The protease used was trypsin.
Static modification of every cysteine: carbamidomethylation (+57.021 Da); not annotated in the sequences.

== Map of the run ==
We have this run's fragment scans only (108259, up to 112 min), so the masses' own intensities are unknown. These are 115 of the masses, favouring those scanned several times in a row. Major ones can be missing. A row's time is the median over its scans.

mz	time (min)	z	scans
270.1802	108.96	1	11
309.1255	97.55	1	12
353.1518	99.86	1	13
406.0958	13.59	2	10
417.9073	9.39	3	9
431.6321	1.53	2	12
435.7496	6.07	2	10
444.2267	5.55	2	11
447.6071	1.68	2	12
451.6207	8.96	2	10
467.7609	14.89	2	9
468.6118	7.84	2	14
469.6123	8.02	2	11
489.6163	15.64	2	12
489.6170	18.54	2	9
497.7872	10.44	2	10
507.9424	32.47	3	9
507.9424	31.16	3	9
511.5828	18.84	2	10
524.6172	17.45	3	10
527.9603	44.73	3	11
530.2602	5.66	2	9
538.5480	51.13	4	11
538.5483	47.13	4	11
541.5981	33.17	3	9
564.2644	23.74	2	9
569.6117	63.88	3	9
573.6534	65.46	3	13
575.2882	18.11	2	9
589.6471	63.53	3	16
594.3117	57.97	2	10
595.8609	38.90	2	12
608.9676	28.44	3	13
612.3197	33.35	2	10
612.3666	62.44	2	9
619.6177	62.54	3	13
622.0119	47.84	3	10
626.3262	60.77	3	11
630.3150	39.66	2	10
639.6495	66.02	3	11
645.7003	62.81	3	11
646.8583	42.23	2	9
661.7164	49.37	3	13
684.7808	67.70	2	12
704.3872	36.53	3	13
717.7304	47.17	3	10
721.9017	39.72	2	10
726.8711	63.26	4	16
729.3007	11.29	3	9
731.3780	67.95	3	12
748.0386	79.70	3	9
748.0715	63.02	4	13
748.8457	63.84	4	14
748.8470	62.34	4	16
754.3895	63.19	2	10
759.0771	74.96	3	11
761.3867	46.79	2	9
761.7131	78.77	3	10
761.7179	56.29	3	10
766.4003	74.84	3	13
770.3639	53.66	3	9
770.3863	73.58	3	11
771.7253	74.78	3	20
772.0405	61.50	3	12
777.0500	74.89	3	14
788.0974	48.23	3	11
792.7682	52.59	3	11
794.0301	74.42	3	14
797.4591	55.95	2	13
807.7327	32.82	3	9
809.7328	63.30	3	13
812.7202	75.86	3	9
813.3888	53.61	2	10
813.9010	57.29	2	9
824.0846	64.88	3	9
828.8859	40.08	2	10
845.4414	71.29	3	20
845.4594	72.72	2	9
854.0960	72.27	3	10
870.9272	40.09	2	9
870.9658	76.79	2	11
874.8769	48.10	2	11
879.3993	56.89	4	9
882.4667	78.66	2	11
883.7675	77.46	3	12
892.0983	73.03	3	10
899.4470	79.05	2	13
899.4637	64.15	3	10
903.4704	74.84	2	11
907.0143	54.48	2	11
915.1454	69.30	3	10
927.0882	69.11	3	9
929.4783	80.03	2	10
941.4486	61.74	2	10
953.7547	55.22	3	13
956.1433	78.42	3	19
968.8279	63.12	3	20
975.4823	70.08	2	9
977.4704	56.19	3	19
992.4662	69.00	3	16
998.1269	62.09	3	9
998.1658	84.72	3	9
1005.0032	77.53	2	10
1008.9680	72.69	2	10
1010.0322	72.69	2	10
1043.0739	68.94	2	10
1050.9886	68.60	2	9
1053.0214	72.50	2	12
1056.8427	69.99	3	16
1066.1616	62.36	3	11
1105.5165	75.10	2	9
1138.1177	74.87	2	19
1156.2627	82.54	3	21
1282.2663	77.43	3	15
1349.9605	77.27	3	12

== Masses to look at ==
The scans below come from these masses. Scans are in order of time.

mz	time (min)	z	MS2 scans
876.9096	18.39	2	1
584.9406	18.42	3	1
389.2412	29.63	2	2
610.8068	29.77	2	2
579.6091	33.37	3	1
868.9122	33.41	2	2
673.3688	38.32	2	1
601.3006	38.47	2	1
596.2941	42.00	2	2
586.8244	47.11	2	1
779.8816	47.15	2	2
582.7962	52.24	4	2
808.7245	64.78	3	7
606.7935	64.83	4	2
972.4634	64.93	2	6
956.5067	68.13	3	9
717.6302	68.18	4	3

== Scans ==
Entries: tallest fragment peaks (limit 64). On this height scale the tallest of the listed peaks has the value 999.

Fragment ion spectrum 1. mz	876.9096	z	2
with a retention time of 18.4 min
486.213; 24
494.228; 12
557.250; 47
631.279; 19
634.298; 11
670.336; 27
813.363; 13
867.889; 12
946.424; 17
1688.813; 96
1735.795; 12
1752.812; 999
Top candidate: AADLDAIHDTVHEM[Oxidation]AK - 0.90
Explained peaks: y4 = 494.228 | y5 = 631.279 | y8 = 946.424 | y11++ = 634.298 | b5 = 486.213 | b6 = 557.250 | b7 = 670.336 | precursor-H2O++ = 867.889 | precursor = 1752.812

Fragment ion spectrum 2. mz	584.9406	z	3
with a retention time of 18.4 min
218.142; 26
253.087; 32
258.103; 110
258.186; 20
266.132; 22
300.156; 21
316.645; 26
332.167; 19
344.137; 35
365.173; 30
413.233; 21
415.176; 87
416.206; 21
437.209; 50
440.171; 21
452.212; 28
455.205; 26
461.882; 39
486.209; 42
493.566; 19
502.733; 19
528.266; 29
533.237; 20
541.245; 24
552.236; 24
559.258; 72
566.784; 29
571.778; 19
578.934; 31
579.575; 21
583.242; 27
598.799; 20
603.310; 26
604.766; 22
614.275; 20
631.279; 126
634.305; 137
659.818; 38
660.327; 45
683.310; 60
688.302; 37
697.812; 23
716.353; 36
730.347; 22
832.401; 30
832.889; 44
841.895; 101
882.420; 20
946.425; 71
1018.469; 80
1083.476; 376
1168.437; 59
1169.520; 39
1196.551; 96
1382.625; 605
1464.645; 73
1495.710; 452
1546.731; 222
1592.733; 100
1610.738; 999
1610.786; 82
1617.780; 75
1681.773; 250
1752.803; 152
The same neutral mass as scan 1, at another charge and at about the same time. Recurring here: that scan's b5, y5, y8 and y11++.
Top candidate: AADLDAIHDTVHEM[Oxidation]AK - 0.99
Explained peaks: y5 = 631.279 | y6 = 730.347 | y7++ = 416.206 | y8 = 946.425 | y9 = 1083.476 | y10 = 1196.551 | y11++ = 634.305 | y12 = 1382.625 | y13 = 1495.710 | y14 = 1610.738 | y15 = 1681.773 | b3 = 258.103 | b5 = 486.209 | y8-CH4SO = 882.420 | y9-H2O++ = 533.237 | y12-NH3++ = 683.310 | y14-CH4SO = 1546.731 | y14-H2O = 1592.733 | y15-CH4SO = 1617.780 | y15-NH3++ = 832.889 | precursor-H2O+++ = 578.934 | precursor = 1752.803 | internal LDAI = 413.233 | internal DAIH = 437.209

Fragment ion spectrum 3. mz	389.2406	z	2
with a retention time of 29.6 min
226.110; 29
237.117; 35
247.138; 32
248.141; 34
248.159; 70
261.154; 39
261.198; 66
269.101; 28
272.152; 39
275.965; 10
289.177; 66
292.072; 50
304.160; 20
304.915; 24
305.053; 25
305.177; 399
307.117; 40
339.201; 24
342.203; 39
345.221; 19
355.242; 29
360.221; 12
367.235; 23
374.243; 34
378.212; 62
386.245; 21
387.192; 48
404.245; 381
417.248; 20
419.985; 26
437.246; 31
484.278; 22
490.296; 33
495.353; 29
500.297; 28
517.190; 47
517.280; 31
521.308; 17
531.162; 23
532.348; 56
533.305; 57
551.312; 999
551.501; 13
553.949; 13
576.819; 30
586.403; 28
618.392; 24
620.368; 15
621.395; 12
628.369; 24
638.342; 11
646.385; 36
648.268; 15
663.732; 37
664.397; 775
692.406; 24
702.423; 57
Top candidate: ILFVGTK - 0.85; something unlisted - 0.15
Explained peaks: y2 = 248.159 | y3 = 305.177 | y4 = 404.245 | y5 = 551.312 | y6 = 664.397 | b3 = 374.243 | y5-H2O = 533.305 | y6-H2O = 646.385 | internal FVG = 304.160 | internal LFV = 360.221 | internal LFVG = 417.248

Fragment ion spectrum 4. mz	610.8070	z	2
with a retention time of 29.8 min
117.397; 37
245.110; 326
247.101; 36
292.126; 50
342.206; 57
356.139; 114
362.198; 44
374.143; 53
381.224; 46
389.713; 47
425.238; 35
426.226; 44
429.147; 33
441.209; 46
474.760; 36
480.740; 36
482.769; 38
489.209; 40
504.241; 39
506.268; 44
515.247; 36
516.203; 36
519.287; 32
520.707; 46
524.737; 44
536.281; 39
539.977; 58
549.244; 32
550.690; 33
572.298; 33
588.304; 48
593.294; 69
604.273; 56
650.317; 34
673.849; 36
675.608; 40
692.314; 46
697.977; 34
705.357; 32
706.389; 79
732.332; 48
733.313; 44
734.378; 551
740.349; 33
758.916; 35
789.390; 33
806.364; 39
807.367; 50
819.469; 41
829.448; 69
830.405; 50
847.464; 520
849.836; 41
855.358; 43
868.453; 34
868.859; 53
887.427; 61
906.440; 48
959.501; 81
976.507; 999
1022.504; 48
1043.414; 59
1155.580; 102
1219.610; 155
Top candidate: not identified

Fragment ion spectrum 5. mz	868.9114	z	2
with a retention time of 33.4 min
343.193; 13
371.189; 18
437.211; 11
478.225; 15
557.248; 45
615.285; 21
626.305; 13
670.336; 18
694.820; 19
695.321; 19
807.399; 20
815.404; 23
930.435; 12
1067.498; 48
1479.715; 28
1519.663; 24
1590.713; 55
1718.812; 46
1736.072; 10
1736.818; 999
Compared with scan 2, this peptide measures about 15.99 Da lighter. Moved by the same mass, divided by the ion's charge: scan 2's y5 to 615.285, y8 to 930.435, y9 to 1067.498, y11++ to 626.305, y13 to 1479.715.
Top candidate: AADLDAIHDTVHEMAK - 0.99
Explained peaks: y4 = 478.225 | y5 = 615.285 | y7 = 815.404 | y8 = 930.435 | y9 = 1067.498 | y11++ = 626.305 | y13 = 1479.715 | b4 = 371.189 | b6 = 557.248 | b7 = 670.336 | b8 = 807.399 | b13++ = 694.820 | b14 = 1519.663 | b15 = 1590.713 | a4 = 343.193 | precursor = 1736.818 | internal DAIH = 437.211 | b13++ 13C = 695.321

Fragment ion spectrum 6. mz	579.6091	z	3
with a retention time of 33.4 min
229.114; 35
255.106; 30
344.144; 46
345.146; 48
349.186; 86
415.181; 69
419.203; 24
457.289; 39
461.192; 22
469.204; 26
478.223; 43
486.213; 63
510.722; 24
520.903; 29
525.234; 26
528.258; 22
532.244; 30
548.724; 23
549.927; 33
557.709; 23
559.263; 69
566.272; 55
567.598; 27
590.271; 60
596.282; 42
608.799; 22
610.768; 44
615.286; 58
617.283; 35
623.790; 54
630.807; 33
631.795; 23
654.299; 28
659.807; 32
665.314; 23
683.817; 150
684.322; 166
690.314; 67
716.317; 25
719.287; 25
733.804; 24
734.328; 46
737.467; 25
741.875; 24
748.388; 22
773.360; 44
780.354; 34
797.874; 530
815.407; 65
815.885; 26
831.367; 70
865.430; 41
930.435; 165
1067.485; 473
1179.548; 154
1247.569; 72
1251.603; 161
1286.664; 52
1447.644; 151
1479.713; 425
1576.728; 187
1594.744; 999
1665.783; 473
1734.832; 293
Same neutral mass as scan 5, at another charge and at about the same time. Recurring here: scan 5's y4, y5, y7, y8, y9 and y13.
Top candidate: AADLDAIHDTVHEMAK - 0.99
Explained peaks: y3 = 349.186 | y4 = 478.223 | y5 = 615.286 | y7 = 815.407 | y8 = 930.435 | y9 = 1067.485 | y11 = 1251.603 | y12++ = 683.817 | y13 = 1479.713 | y14 = 1594.744 | y14++ = 797.874 | y15 = 1665.783 | b5 = 486.213 | y9-H2O++ = 525.234 | y14-H2O = 1576.728 | internal DLD = 344.144 | internal ADLD = 415.181 | y12++ 13C = 684.322

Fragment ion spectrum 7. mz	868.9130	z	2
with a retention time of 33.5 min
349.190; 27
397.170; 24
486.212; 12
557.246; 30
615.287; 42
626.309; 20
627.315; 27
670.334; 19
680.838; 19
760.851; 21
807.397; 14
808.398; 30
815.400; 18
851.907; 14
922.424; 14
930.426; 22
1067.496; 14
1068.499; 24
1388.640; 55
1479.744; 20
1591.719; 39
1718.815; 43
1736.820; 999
The same precursor as scan 5 and at about the same time. The peaks in common include scan 5's b7, b8, y5, y7, y8, y9, y11++ and y13.
Top candidate: AADLDAIHDTVHEMAK - 0.99
Explained peaks: y3 = 349.190 | y5 = 615.287 | y7 = 815.400 | y8 = 930.426 | y9 = 1067.496 | y11++ = 626.309 | y13 = 1479.744 | b5 = 486.212 | b6 = 557.246 | b7 = 670.334 | b8 = 807.397 | b9 = 922.424 | b13 = 1388.640 | precursor = 1736.820

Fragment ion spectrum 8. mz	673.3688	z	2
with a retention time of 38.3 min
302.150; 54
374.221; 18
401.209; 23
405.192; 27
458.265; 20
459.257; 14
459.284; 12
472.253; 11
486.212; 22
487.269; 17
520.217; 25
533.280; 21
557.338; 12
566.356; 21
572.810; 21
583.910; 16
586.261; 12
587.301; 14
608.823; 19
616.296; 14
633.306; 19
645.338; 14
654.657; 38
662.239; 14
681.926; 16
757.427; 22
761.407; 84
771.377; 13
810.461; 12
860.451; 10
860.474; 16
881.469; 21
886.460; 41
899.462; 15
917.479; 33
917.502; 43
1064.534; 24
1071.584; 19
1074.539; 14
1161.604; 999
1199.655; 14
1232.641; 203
Top candidate: LAPFGVKLDEEK - 0.99
Explained peaks: y3 = 405.192 | y4 = 520.217 | y5 = 633.306 | y6 = 761.407 | y7 = 860.474 | y8 = 917.502 | y8++ = 459.257 | y10 = 1161.604 | y11 = 1232.641 | internal PFG = 302.150

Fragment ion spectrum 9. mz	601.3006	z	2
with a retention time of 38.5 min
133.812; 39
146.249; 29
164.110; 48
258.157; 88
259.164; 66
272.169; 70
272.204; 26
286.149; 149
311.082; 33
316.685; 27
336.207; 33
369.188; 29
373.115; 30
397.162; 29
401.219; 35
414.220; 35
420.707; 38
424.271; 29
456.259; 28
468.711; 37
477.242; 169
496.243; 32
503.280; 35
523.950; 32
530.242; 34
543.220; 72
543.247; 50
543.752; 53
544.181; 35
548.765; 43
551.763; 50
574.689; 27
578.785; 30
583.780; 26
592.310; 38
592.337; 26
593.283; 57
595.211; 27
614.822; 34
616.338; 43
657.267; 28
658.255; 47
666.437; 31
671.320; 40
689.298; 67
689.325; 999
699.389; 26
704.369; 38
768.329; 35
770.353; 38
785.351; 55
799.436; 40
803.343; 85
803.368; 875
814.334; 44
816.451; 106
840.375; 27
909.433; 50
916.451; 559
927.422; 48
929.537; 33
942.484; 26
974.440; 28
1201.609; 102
Top candidate: VWINPDCGLK - 0.99
Explained peaks: y4 = 477.242 | y6 = 689.325 | y7 = 803.368 | y8 = 916.451 | y9++ = 551.763 | y6-H2O = 671.320 | y7-H2O = 785.351 | a2 = 258.157 | internal PDC = 373.115 | internal PDCGL = 543.220

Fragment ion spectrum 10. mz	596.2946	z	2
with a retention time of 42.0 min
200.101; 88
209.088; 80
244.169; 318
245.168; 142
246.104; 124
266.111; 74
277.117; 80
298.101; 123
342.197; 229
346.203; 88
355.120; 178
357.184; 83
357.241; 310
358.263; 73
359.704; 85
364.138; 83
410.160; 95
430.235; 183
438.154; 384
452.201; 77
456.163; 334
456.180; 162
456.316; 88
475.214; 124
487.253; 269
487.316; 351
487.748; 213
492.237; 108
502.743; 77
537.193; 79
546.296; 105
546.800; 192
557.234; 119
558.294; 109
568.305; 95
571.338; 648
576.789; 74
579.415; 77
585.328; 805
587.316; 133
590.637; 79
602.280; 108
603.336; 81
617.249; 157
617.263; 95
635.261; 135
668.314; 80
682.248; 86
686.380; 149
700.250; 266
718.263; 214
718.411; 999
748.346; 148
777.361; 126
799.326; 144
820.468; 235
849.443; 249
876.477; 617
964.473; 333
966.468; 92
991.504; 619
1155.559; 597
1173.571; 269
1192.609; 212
Top candidate: EADGTFDVLPK - 0.99
Explained peaks: y2 = 244.169 | y3 = 357.241 | y4 = 456.316 | y5 = 571.338 | y6 = 718.411 | y6++ = 359.704 | y8 = 876.477 | y9 = 991.504 | y8-NH3++ = 430.235 | y9-H2O++ = 487.253 | y9-NH3++ = 487.748 | b3-H2O = 298.101 | b4-H2O = 355.120 | b5-H2O = 456.163 | b7-H2O = 718.263

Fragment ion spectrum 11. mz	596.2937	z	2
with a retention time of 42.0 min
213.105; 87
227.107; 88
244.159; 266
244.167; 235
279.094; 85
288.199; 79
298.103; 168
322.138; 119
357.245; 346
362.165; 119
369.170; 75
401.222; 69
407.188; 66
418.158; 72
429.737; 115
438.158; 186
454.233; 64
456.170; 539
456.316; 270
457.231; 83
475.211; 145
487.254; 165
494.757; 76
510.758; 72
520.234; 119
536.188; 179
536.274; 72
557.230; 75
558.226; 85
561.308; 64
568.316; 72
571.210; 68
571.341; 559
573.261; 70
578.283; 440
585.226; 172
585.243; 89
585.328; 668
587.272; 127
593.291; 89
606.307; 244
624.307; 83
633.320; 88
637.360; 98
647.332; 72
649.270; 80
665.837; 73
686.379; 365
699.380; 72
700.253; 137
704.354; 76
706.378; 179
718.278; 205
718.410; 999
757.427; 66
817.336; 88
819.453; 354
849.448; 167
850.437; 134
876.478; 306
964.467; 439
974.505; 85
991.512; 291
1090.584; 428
The same precursor as scan 10 and at about the same time. Recurring here: scan 10's y2, y3, y4, y5, y6, y8 and y9.
Top candidate: EADGTFDVLPK - 0.99
Explained peaks: y2 = 244.167 | y3 = 357.245 | y4 = 456.316 | y5 = 571.341 | y6 = 718.410 | y7 = 819.453 | y8 = 876.478 | y9 = 991.512 | y7-H2O++ = 401.222 | y8-H2O++ = 429.737 | y9-H2O++ = 487.254 | b3-H2O = 298.103 | b5-H2O = 456.170 | b7-H2O = 718.278 | b8-H2O = 817.336

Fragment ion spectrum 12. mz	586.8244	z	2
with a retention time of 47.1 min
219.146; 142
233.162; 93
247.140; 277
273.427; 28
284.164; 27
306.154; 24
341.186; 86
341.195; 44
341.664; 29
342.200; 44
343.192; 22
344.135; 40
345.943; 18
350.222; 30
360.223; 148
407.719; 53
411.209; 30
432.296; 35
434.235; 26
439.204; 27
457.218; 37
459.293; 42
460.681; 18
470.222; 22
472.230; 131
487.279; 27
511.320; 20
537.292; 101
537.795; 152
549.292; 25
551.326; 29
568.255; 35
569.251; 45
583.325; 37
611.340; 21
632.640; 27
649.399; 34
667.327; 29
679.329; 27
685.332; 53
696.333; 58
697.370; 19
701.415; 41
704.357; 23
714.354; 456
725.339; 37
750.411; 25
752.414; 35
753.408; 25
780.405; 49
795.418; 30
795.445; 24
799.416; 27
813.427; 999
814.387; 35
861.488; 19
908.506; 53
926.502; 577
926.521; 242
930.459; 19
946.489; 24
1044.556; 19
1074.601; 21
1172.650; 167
Top candidate: VFIVEIMGHK - 0.99
Explained peaks: y2 = 284.164 | y3 = 341.195 | y4 = 472.230 | y6 = 714.354 | y7 = 813.427 | y8 = 926.521 | y9++ = 537.292 | b2 = 247.140 | b3 = 360.223 | b4 = 459.293 | b6 = 701.415 | y6-H2O = 696.333 | y7-H2O = 795.418 | y8-H2O = 908.506 | a2 = 219.146 | internal IVE = 342.200

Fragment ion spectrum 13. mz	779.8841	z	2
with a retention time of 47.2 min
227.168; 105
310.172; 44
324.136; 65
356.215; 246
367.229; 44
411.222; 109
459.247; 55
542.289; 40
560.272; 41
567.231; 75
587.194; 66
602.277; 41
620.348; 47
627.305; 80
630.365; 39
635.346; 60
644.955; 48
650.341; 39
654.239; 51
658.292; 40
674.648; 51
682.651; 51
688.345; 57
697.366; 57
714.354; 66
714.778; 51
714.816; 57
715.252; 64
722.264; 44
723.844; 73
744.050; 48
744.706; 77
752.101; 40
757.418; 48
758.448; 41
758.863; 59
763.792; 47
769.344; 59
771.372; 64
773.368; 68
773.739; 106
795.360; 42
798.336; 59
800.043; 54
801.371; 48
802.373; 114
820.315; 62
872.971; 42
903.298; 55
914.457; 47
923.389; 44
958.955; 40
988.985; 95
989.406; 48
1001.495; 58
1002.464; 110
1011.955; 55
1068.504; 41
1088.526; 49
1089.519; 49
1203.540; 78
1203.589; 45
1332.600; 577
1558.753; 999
Top candidate: IIEDSSLNEFTYK - 0.99
Explained peaks: y2 = 310.172 | y3 = 411.222 | y6 = 801.371 | y7 = 914.457 | y9 = 1088.526 | y10 = 1203.540 | y10++ = 602.277 | y11 = 1332.600 | b3 = 356.215 | b9 = 1001.495 | y11-NH3++ = 658.292 | y12-NH3++ = 714.816 | b6-H2O = 627.305 | precursor-NH3++ = 771.372 | precursor = 1558.753

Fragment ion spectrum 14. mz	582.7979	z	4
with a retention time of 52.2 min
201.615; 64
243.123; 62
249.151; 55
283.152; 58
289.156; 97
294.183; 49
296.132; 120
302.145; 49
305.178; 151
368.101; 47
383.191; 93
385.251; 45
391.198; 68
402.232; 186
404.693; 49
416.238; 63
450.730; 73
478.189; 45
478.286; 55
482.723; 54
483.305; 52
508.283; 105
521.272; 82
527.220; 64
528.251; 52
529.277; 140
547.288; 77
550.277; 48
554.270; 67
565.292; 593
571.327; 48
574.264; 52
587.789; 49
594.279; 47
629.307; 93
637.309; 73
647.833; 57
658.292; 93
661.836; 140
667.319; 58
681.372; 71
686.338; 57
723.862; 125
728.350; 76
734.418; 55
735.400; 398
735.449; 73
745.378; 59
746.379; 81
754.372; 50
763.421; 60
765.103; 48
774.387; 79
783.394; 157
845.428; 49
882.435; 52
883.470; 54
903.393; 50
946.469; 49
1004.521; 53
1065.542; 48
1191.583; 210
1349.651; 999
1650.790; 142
Top candidate: GTHLVNAGGIHYEPFGIYPGTK - 0.90
Explained peaks: y3 = 305.178 | y4 = 402.232 | y5 = 565.292 | y5++ = 283.152 | y7 = 735.400 | b3 = 296.132 | b5 = 508.283 | b11++ = 529.277 | b13 = 1349.651 | b14++ = 723.862 | b16 = 1650.790 | b17++ = 882.435 | y5-H2O = 547.288 | y16-NH3++ = 845.428 | internal PFG = 302.145 | internal HYEP = 527.220

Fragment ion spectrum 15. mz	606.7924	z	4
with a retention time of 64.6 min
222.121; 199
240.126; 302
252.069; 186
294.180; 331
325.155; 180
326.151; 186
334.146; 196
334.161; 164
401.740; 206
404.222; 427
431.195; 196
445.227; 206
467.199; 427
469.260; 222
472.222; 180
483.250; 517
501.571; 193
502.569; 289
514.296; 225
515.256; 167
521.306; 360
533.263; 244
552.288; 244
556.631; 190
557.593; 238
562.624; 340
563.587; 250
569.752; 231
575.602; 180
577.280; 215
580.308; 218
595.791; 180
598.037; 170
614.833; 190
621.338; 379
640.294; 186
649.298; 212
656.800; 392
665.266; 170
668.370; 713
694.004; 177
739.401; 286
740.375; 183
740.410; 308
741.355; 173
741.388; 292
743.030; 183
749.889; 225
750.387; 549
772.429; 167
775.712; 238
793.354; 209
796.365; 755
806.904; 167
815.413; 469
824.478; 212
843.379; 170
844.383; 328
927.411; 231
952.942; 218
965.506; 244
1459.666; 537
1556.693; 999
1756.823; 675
Top candidate: TPMHISEMEQKFPEAFVQFK - 0.99
Explained peaks: y2 = 294.180 | y4 = 521.306 | y5 = 668.370 | y6 = 739.401 | y8 = 965.506 | y8++ = 483.250 | b4 = 467.199 | b6++ = 334.161 | b7 = 796.365 | b8 = 927.411 | b11++ = 656.800 | b12 = 1459.666 | b13 = 1556.693 | b14++ = 843.379 | b15 = 1756.823 | y12-H2O++ = 740.375 | b6-H2O = 649.298 | b6-H2O++ = 325.155

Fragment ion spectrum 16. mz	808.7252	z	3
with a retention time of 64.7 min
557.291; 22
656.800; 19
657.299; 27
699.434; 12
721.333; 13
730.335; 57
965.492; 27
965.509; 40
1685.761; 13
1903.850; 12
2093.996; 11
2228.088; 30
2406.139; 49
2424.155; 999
Top candidate: TPMHISEMEQKFPEAFVQFK - 0.60; something unlisted - 0.40
Explained peaks: y8 = 965.509 | b11++ = 656.800 | b12++ = 730.335 | b14 = 1685.761 | b16 = 1903.850 | b12-H2O++ = 721.333 | precursor = 2424.155 | b11++ 13C = 657.299

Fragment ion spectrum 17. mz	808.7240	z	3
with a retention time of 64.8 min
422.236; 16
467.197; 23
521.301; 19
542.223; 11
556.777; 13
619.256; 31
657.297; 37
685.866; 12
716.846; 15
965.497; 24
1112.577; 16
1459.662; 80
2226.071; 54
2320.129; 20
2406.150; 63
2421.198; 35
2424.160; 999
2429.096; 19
Same neutral mass as scan 15, in a different charge state and at about the same time. Recurring here: scan 15's b4, b12, y4 and y8.
Top candidate: TPMHISEMEQKFPEAFVQFK - 0.90
Explained peaks: y3 = 422.236 | y4 = 521.301 | y8 = 965.497 | y9 = 1112.577 | y9++ = 556.777 | y18 = 2226.071 | b4 = 467.197 | b12 = 1459.662 | precursor = 2424.160

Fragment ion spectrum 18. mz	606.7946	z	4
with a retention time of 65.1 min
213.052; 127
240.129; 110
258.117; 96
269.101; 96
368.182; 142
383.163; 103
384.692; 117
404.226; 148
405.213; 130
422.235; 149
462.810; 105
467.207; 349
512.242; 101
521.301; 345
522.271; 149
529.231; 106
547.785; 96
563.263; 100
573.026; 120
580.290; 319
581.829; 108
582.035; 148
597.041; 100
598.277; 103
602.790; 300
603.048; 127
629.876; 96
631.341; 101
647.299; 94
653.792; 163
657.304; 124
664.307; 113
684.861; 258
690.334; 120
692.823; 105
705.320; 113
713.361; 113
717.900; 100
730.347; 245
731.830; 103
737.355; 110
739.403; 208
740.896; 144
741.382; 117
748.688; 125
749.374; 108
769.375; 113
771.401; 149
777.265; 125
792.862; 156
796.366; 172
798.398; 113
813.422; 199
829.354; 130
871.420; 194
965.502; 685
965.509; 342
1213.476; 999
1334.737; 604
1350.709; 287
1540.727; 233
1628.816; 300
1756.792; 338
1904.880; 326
The same neutral mass as scan 17, in a different charge state and at about the same time. Shared peaks include scan 17's b4, y3, y4 and y8.
Top candidate: TPMHISEMEQKFPEAFVQFK - 0.90
Explained peaks: y3 = 422.235 | y4 = 521.301 | y6 = 739.403 | y8 = 965.509 | y11++ = 684.861 | y13 = 1628.816 | b4 = 467.207 | b5 = 580.290 | b7 = 796.366 | b12++ = 730.347 | b15 = 1756.792 | y3-H2O = 404.226 | y3-NH3 = 405.213 | y9-H2O++ = 547.785 | y11-H2O = 1350.709 | internal FVQF = 522.271

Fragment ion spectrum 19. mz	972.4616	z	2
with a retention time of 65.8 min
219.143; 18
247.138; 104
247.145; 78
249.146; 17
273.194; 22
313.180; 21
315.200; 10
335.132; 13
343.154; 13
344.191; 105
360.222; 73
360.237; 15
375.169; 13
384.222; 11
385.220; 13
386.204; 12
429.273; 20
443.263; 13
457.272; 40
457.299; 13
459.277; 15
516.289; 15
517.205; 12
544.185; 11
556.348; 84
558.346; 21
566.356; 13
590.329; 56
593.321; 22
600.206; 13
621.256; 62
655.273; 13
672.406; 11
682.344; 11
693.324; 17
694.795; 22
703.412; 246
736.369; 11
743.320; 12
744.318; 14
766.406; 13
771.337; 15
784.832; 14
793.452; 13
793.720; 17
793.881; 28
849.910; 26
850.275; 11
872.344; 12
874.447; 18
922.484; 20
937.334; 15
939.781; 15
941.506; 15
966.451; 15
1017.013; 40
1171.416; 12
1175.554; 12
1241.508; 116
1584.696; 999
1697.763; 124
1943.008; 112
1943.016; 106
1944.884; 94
Top candidate: VFIPVFPGTNCEYDSAK - 0.90
Explained peaks: y7 = 872.344 | y11 = 1241.508 | y11++ = 621.256 | y12++ = 694.795 | y13++ = 744.318 | y14 = 1584.696 | y15 = 1697.763 | b2 = 247.145 | b3 = 360.222 | b4 = 457.272 | b5 = 556.348 | b6 = 703.412

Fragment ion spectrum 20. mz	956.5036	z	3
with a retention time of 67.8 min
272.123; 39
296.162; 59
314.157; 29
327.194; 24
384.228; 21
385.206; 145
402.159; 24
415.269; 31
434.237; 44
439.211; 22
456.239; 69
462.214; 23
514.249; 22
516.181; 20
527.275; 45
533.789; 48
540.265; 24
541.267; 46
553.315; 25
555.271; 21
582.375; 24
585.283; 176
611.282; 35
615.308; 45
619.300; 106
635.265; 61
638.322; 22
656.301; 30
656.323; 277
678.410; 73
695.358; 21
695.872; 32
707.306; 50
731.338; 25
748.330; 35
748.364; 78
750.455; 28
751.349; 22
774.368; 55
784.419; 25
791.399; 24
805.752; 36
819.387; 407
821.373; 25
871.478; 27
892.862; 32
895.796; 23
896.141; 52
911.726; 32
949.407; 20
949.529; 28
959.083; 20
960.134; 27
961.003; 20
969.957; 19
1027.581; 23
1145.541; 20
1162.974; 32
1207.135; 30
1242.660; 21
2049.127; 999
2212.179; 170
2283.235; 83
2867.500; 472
Top candidate: AIAEAEAYPGPSLIIAYAPCINHGIKK - 0.90
Explained peaks: y5 = 582.375 | y9++ = 533.789 | y19 = 2049.127 | y20 = 2212.179 | y21 = 2283.235 | b4 = 385.206 | b5 = 456.239 | b6 = 585.283 | b7 = 656.323 | b8 = 819.387 | b7-H2O = 638.322 | precursor = 2867.500 | internal AEA = 272.123

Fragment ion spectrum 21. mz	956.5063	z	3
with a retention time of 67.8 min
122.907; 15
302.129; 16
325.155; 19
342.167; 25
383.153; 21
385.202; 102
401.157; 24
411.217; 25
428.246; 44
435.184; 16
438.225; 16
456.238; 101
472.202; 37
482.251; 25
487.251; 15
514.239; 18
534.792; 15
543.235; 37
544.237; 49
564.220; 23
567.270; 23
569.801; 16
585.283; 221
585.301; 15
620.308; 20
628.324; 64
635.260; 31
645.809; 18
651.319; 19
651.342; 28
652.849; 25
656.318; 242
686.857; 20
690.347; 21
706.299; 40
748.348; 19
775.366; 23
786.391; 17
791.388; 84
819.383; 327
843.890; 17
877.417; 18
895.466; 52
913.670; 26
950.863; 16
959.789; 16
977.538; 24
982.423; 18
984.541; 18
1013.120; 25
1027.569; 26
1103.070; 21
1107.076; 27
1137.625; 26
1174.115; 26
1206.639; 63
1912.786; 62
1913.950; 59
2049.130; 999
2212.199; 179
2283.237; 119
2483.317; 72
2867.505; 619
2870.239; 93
The same precursor as scan 20 and at about the same time. The peaks in common include scan 20's b4, b5, b6, b7, b8, y19, y20 and y21.
Top candidate: AIAEAEAYPGPSLIIAYAPCINHGIKK - 0.60; something unlisted - 0.40
Explained peaks: y10 = 1137.625 | y19 = 2049.130 | y20 = 2212.199 | y21 = 2283.237 | y22++ = 1206.639 | y23 = 2483.317 | b4 = 385.202 | b5 = 456.238 | b6 = 585.283 | b7 = 656.318 | b8 = 819.383 | b6-H2O = 567.270 | a5 = 428.246 | a7 = 628.324 | a8 = 791.388 | precursor = 2867.505 | internal AEAY = 435.184

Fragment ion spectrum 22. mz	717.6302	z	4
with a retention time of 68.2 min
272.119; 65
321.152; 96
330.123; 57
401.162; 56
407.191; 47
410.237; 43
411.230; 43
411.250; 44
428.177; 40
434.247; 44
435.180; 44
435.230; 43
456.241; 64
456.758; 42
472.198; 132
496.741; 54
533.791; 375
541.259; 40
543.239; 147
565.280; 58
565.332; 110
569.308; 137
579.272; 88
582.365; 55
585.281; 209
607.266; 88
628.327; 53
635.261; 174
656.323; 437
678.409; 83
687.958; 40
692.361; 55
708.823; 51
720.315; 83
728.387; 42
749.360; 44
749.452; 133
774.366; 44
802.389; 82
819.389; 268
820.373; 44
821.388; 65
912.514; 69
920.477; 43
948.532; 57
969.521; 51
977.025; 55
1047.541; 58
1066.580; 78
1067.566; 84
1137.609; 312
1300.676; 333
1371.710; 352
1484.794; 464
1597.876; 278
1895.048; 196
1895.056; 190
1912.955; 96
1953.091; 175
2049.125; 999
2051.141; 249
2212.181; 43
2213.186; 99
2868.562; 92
The same neutral mass as scan 20, at another charge and at about the same time. The peaks in common include scan 20's b5, b6, b7, b8, y5, y9++, y19 and y20.
Top candidate: AIAEAEAYPGPSLIIAYAPCINHGIKK - 0.99
Explained peaks: y5 = 582.365 | y8 = 969.521 | y9 = 1066.580 | y9++ = 533.791 | y10 = 1137.609 | y10++ = 569.308 | y11 = 1300.676 | y12 = 1371.710 | y13 = 1484.794 | y14 = 1597.876 | y17 = 1895.056 | y19 = 2049.125 | y20 = 2212.181 | b5 = 456.241 | b6 = 585.281 | b7 = 656.323 | b8 = 819.389 | a7 = 628.327 | internal AEAE = 401.162 | internal PGPSLI = 565.332 | y20 13C = 2213.186

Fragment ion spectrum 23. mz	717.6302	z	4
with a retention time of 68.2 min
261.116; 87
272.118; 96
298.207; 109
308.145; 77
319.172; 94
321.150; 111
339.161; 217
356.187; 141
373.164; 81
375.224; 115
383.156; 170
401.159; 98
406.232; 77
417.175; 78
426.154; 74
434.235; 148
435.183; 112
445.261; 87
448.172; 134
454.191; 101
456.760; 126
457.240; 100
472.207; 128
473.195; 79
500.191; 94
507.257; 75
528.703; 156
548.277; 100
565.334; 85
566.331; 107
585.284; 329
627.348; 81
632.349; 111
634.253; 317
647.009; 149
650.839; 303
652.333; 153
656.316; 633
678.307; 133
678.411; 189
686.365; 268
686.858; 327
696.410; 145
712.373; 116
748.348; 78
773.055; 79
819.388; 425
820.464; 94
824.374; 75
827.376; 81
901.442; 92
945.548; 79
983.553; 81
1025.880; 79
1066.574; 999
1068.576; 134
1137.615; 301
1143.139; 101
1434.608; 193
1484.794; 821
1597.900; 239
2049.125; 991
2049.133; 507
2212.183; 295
The same precursor as scan 22 and at about the same time. The peaks in common include that scan's b7, b8, y9, y10, y13, y14, y19 and y20.
Top candidate: AIAEAEAYPGPSLIIAYAPCINHGIKK - 0.90
Explained peaks: y6 = 696.410 | y9 = 1066.574 | y10 = 1137.615 | y11++ = 650.839 | y11+++ = 434.235 | y12++ = 686.365 | y13 = 1484.794 | y14 = 1597.900 | y17+++ = 632.349 | y19 = 2049.133 | y20 = 2212.183 | b6 = 585.284 | b7 = 656.316 | b8 = 819.388 | y5-NH3 = 565.334 | internal AEAY = 435.183

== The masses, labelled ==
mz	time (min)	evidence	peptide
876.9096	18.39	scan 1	AADLDAIHDTVHEM[Oxidation]AK
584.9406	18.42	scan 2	AADLDAIHDTVHEM[Oxidation]AK
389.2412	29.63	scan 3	ILFVGTK
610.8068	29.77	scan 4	no label
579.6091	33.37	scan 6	AADLDAIHDTVHEMAK
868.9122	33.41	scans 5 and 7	AADLDAIHDTVHEMAK
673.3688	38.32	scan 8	LAPFGVKLDEEK
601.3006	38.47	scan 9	VWINPDCGLK
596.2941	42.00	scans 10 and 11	EADGTFDVLPK
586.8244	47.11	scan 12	VFIVEIMGHK
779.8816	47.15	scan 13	IIEDSSLNEFTYK
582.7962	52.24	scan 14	GTHLVNAGGIHYEPFGIYPGTK
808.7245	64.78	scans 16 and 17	TPMHISEMEQKFPEAFVQFK
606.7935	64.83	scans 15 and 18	TPMHISEMEQKFPEAFVQFK
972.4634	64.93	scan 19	VFIPVFPGTNCEYDSAK
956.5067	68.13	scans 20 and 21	AIAEAEAYPGPSLIIAYAPCINHGIKK
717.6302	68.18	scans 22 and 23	AIAEAEAYPGPSLIIAYAPCINHGIKK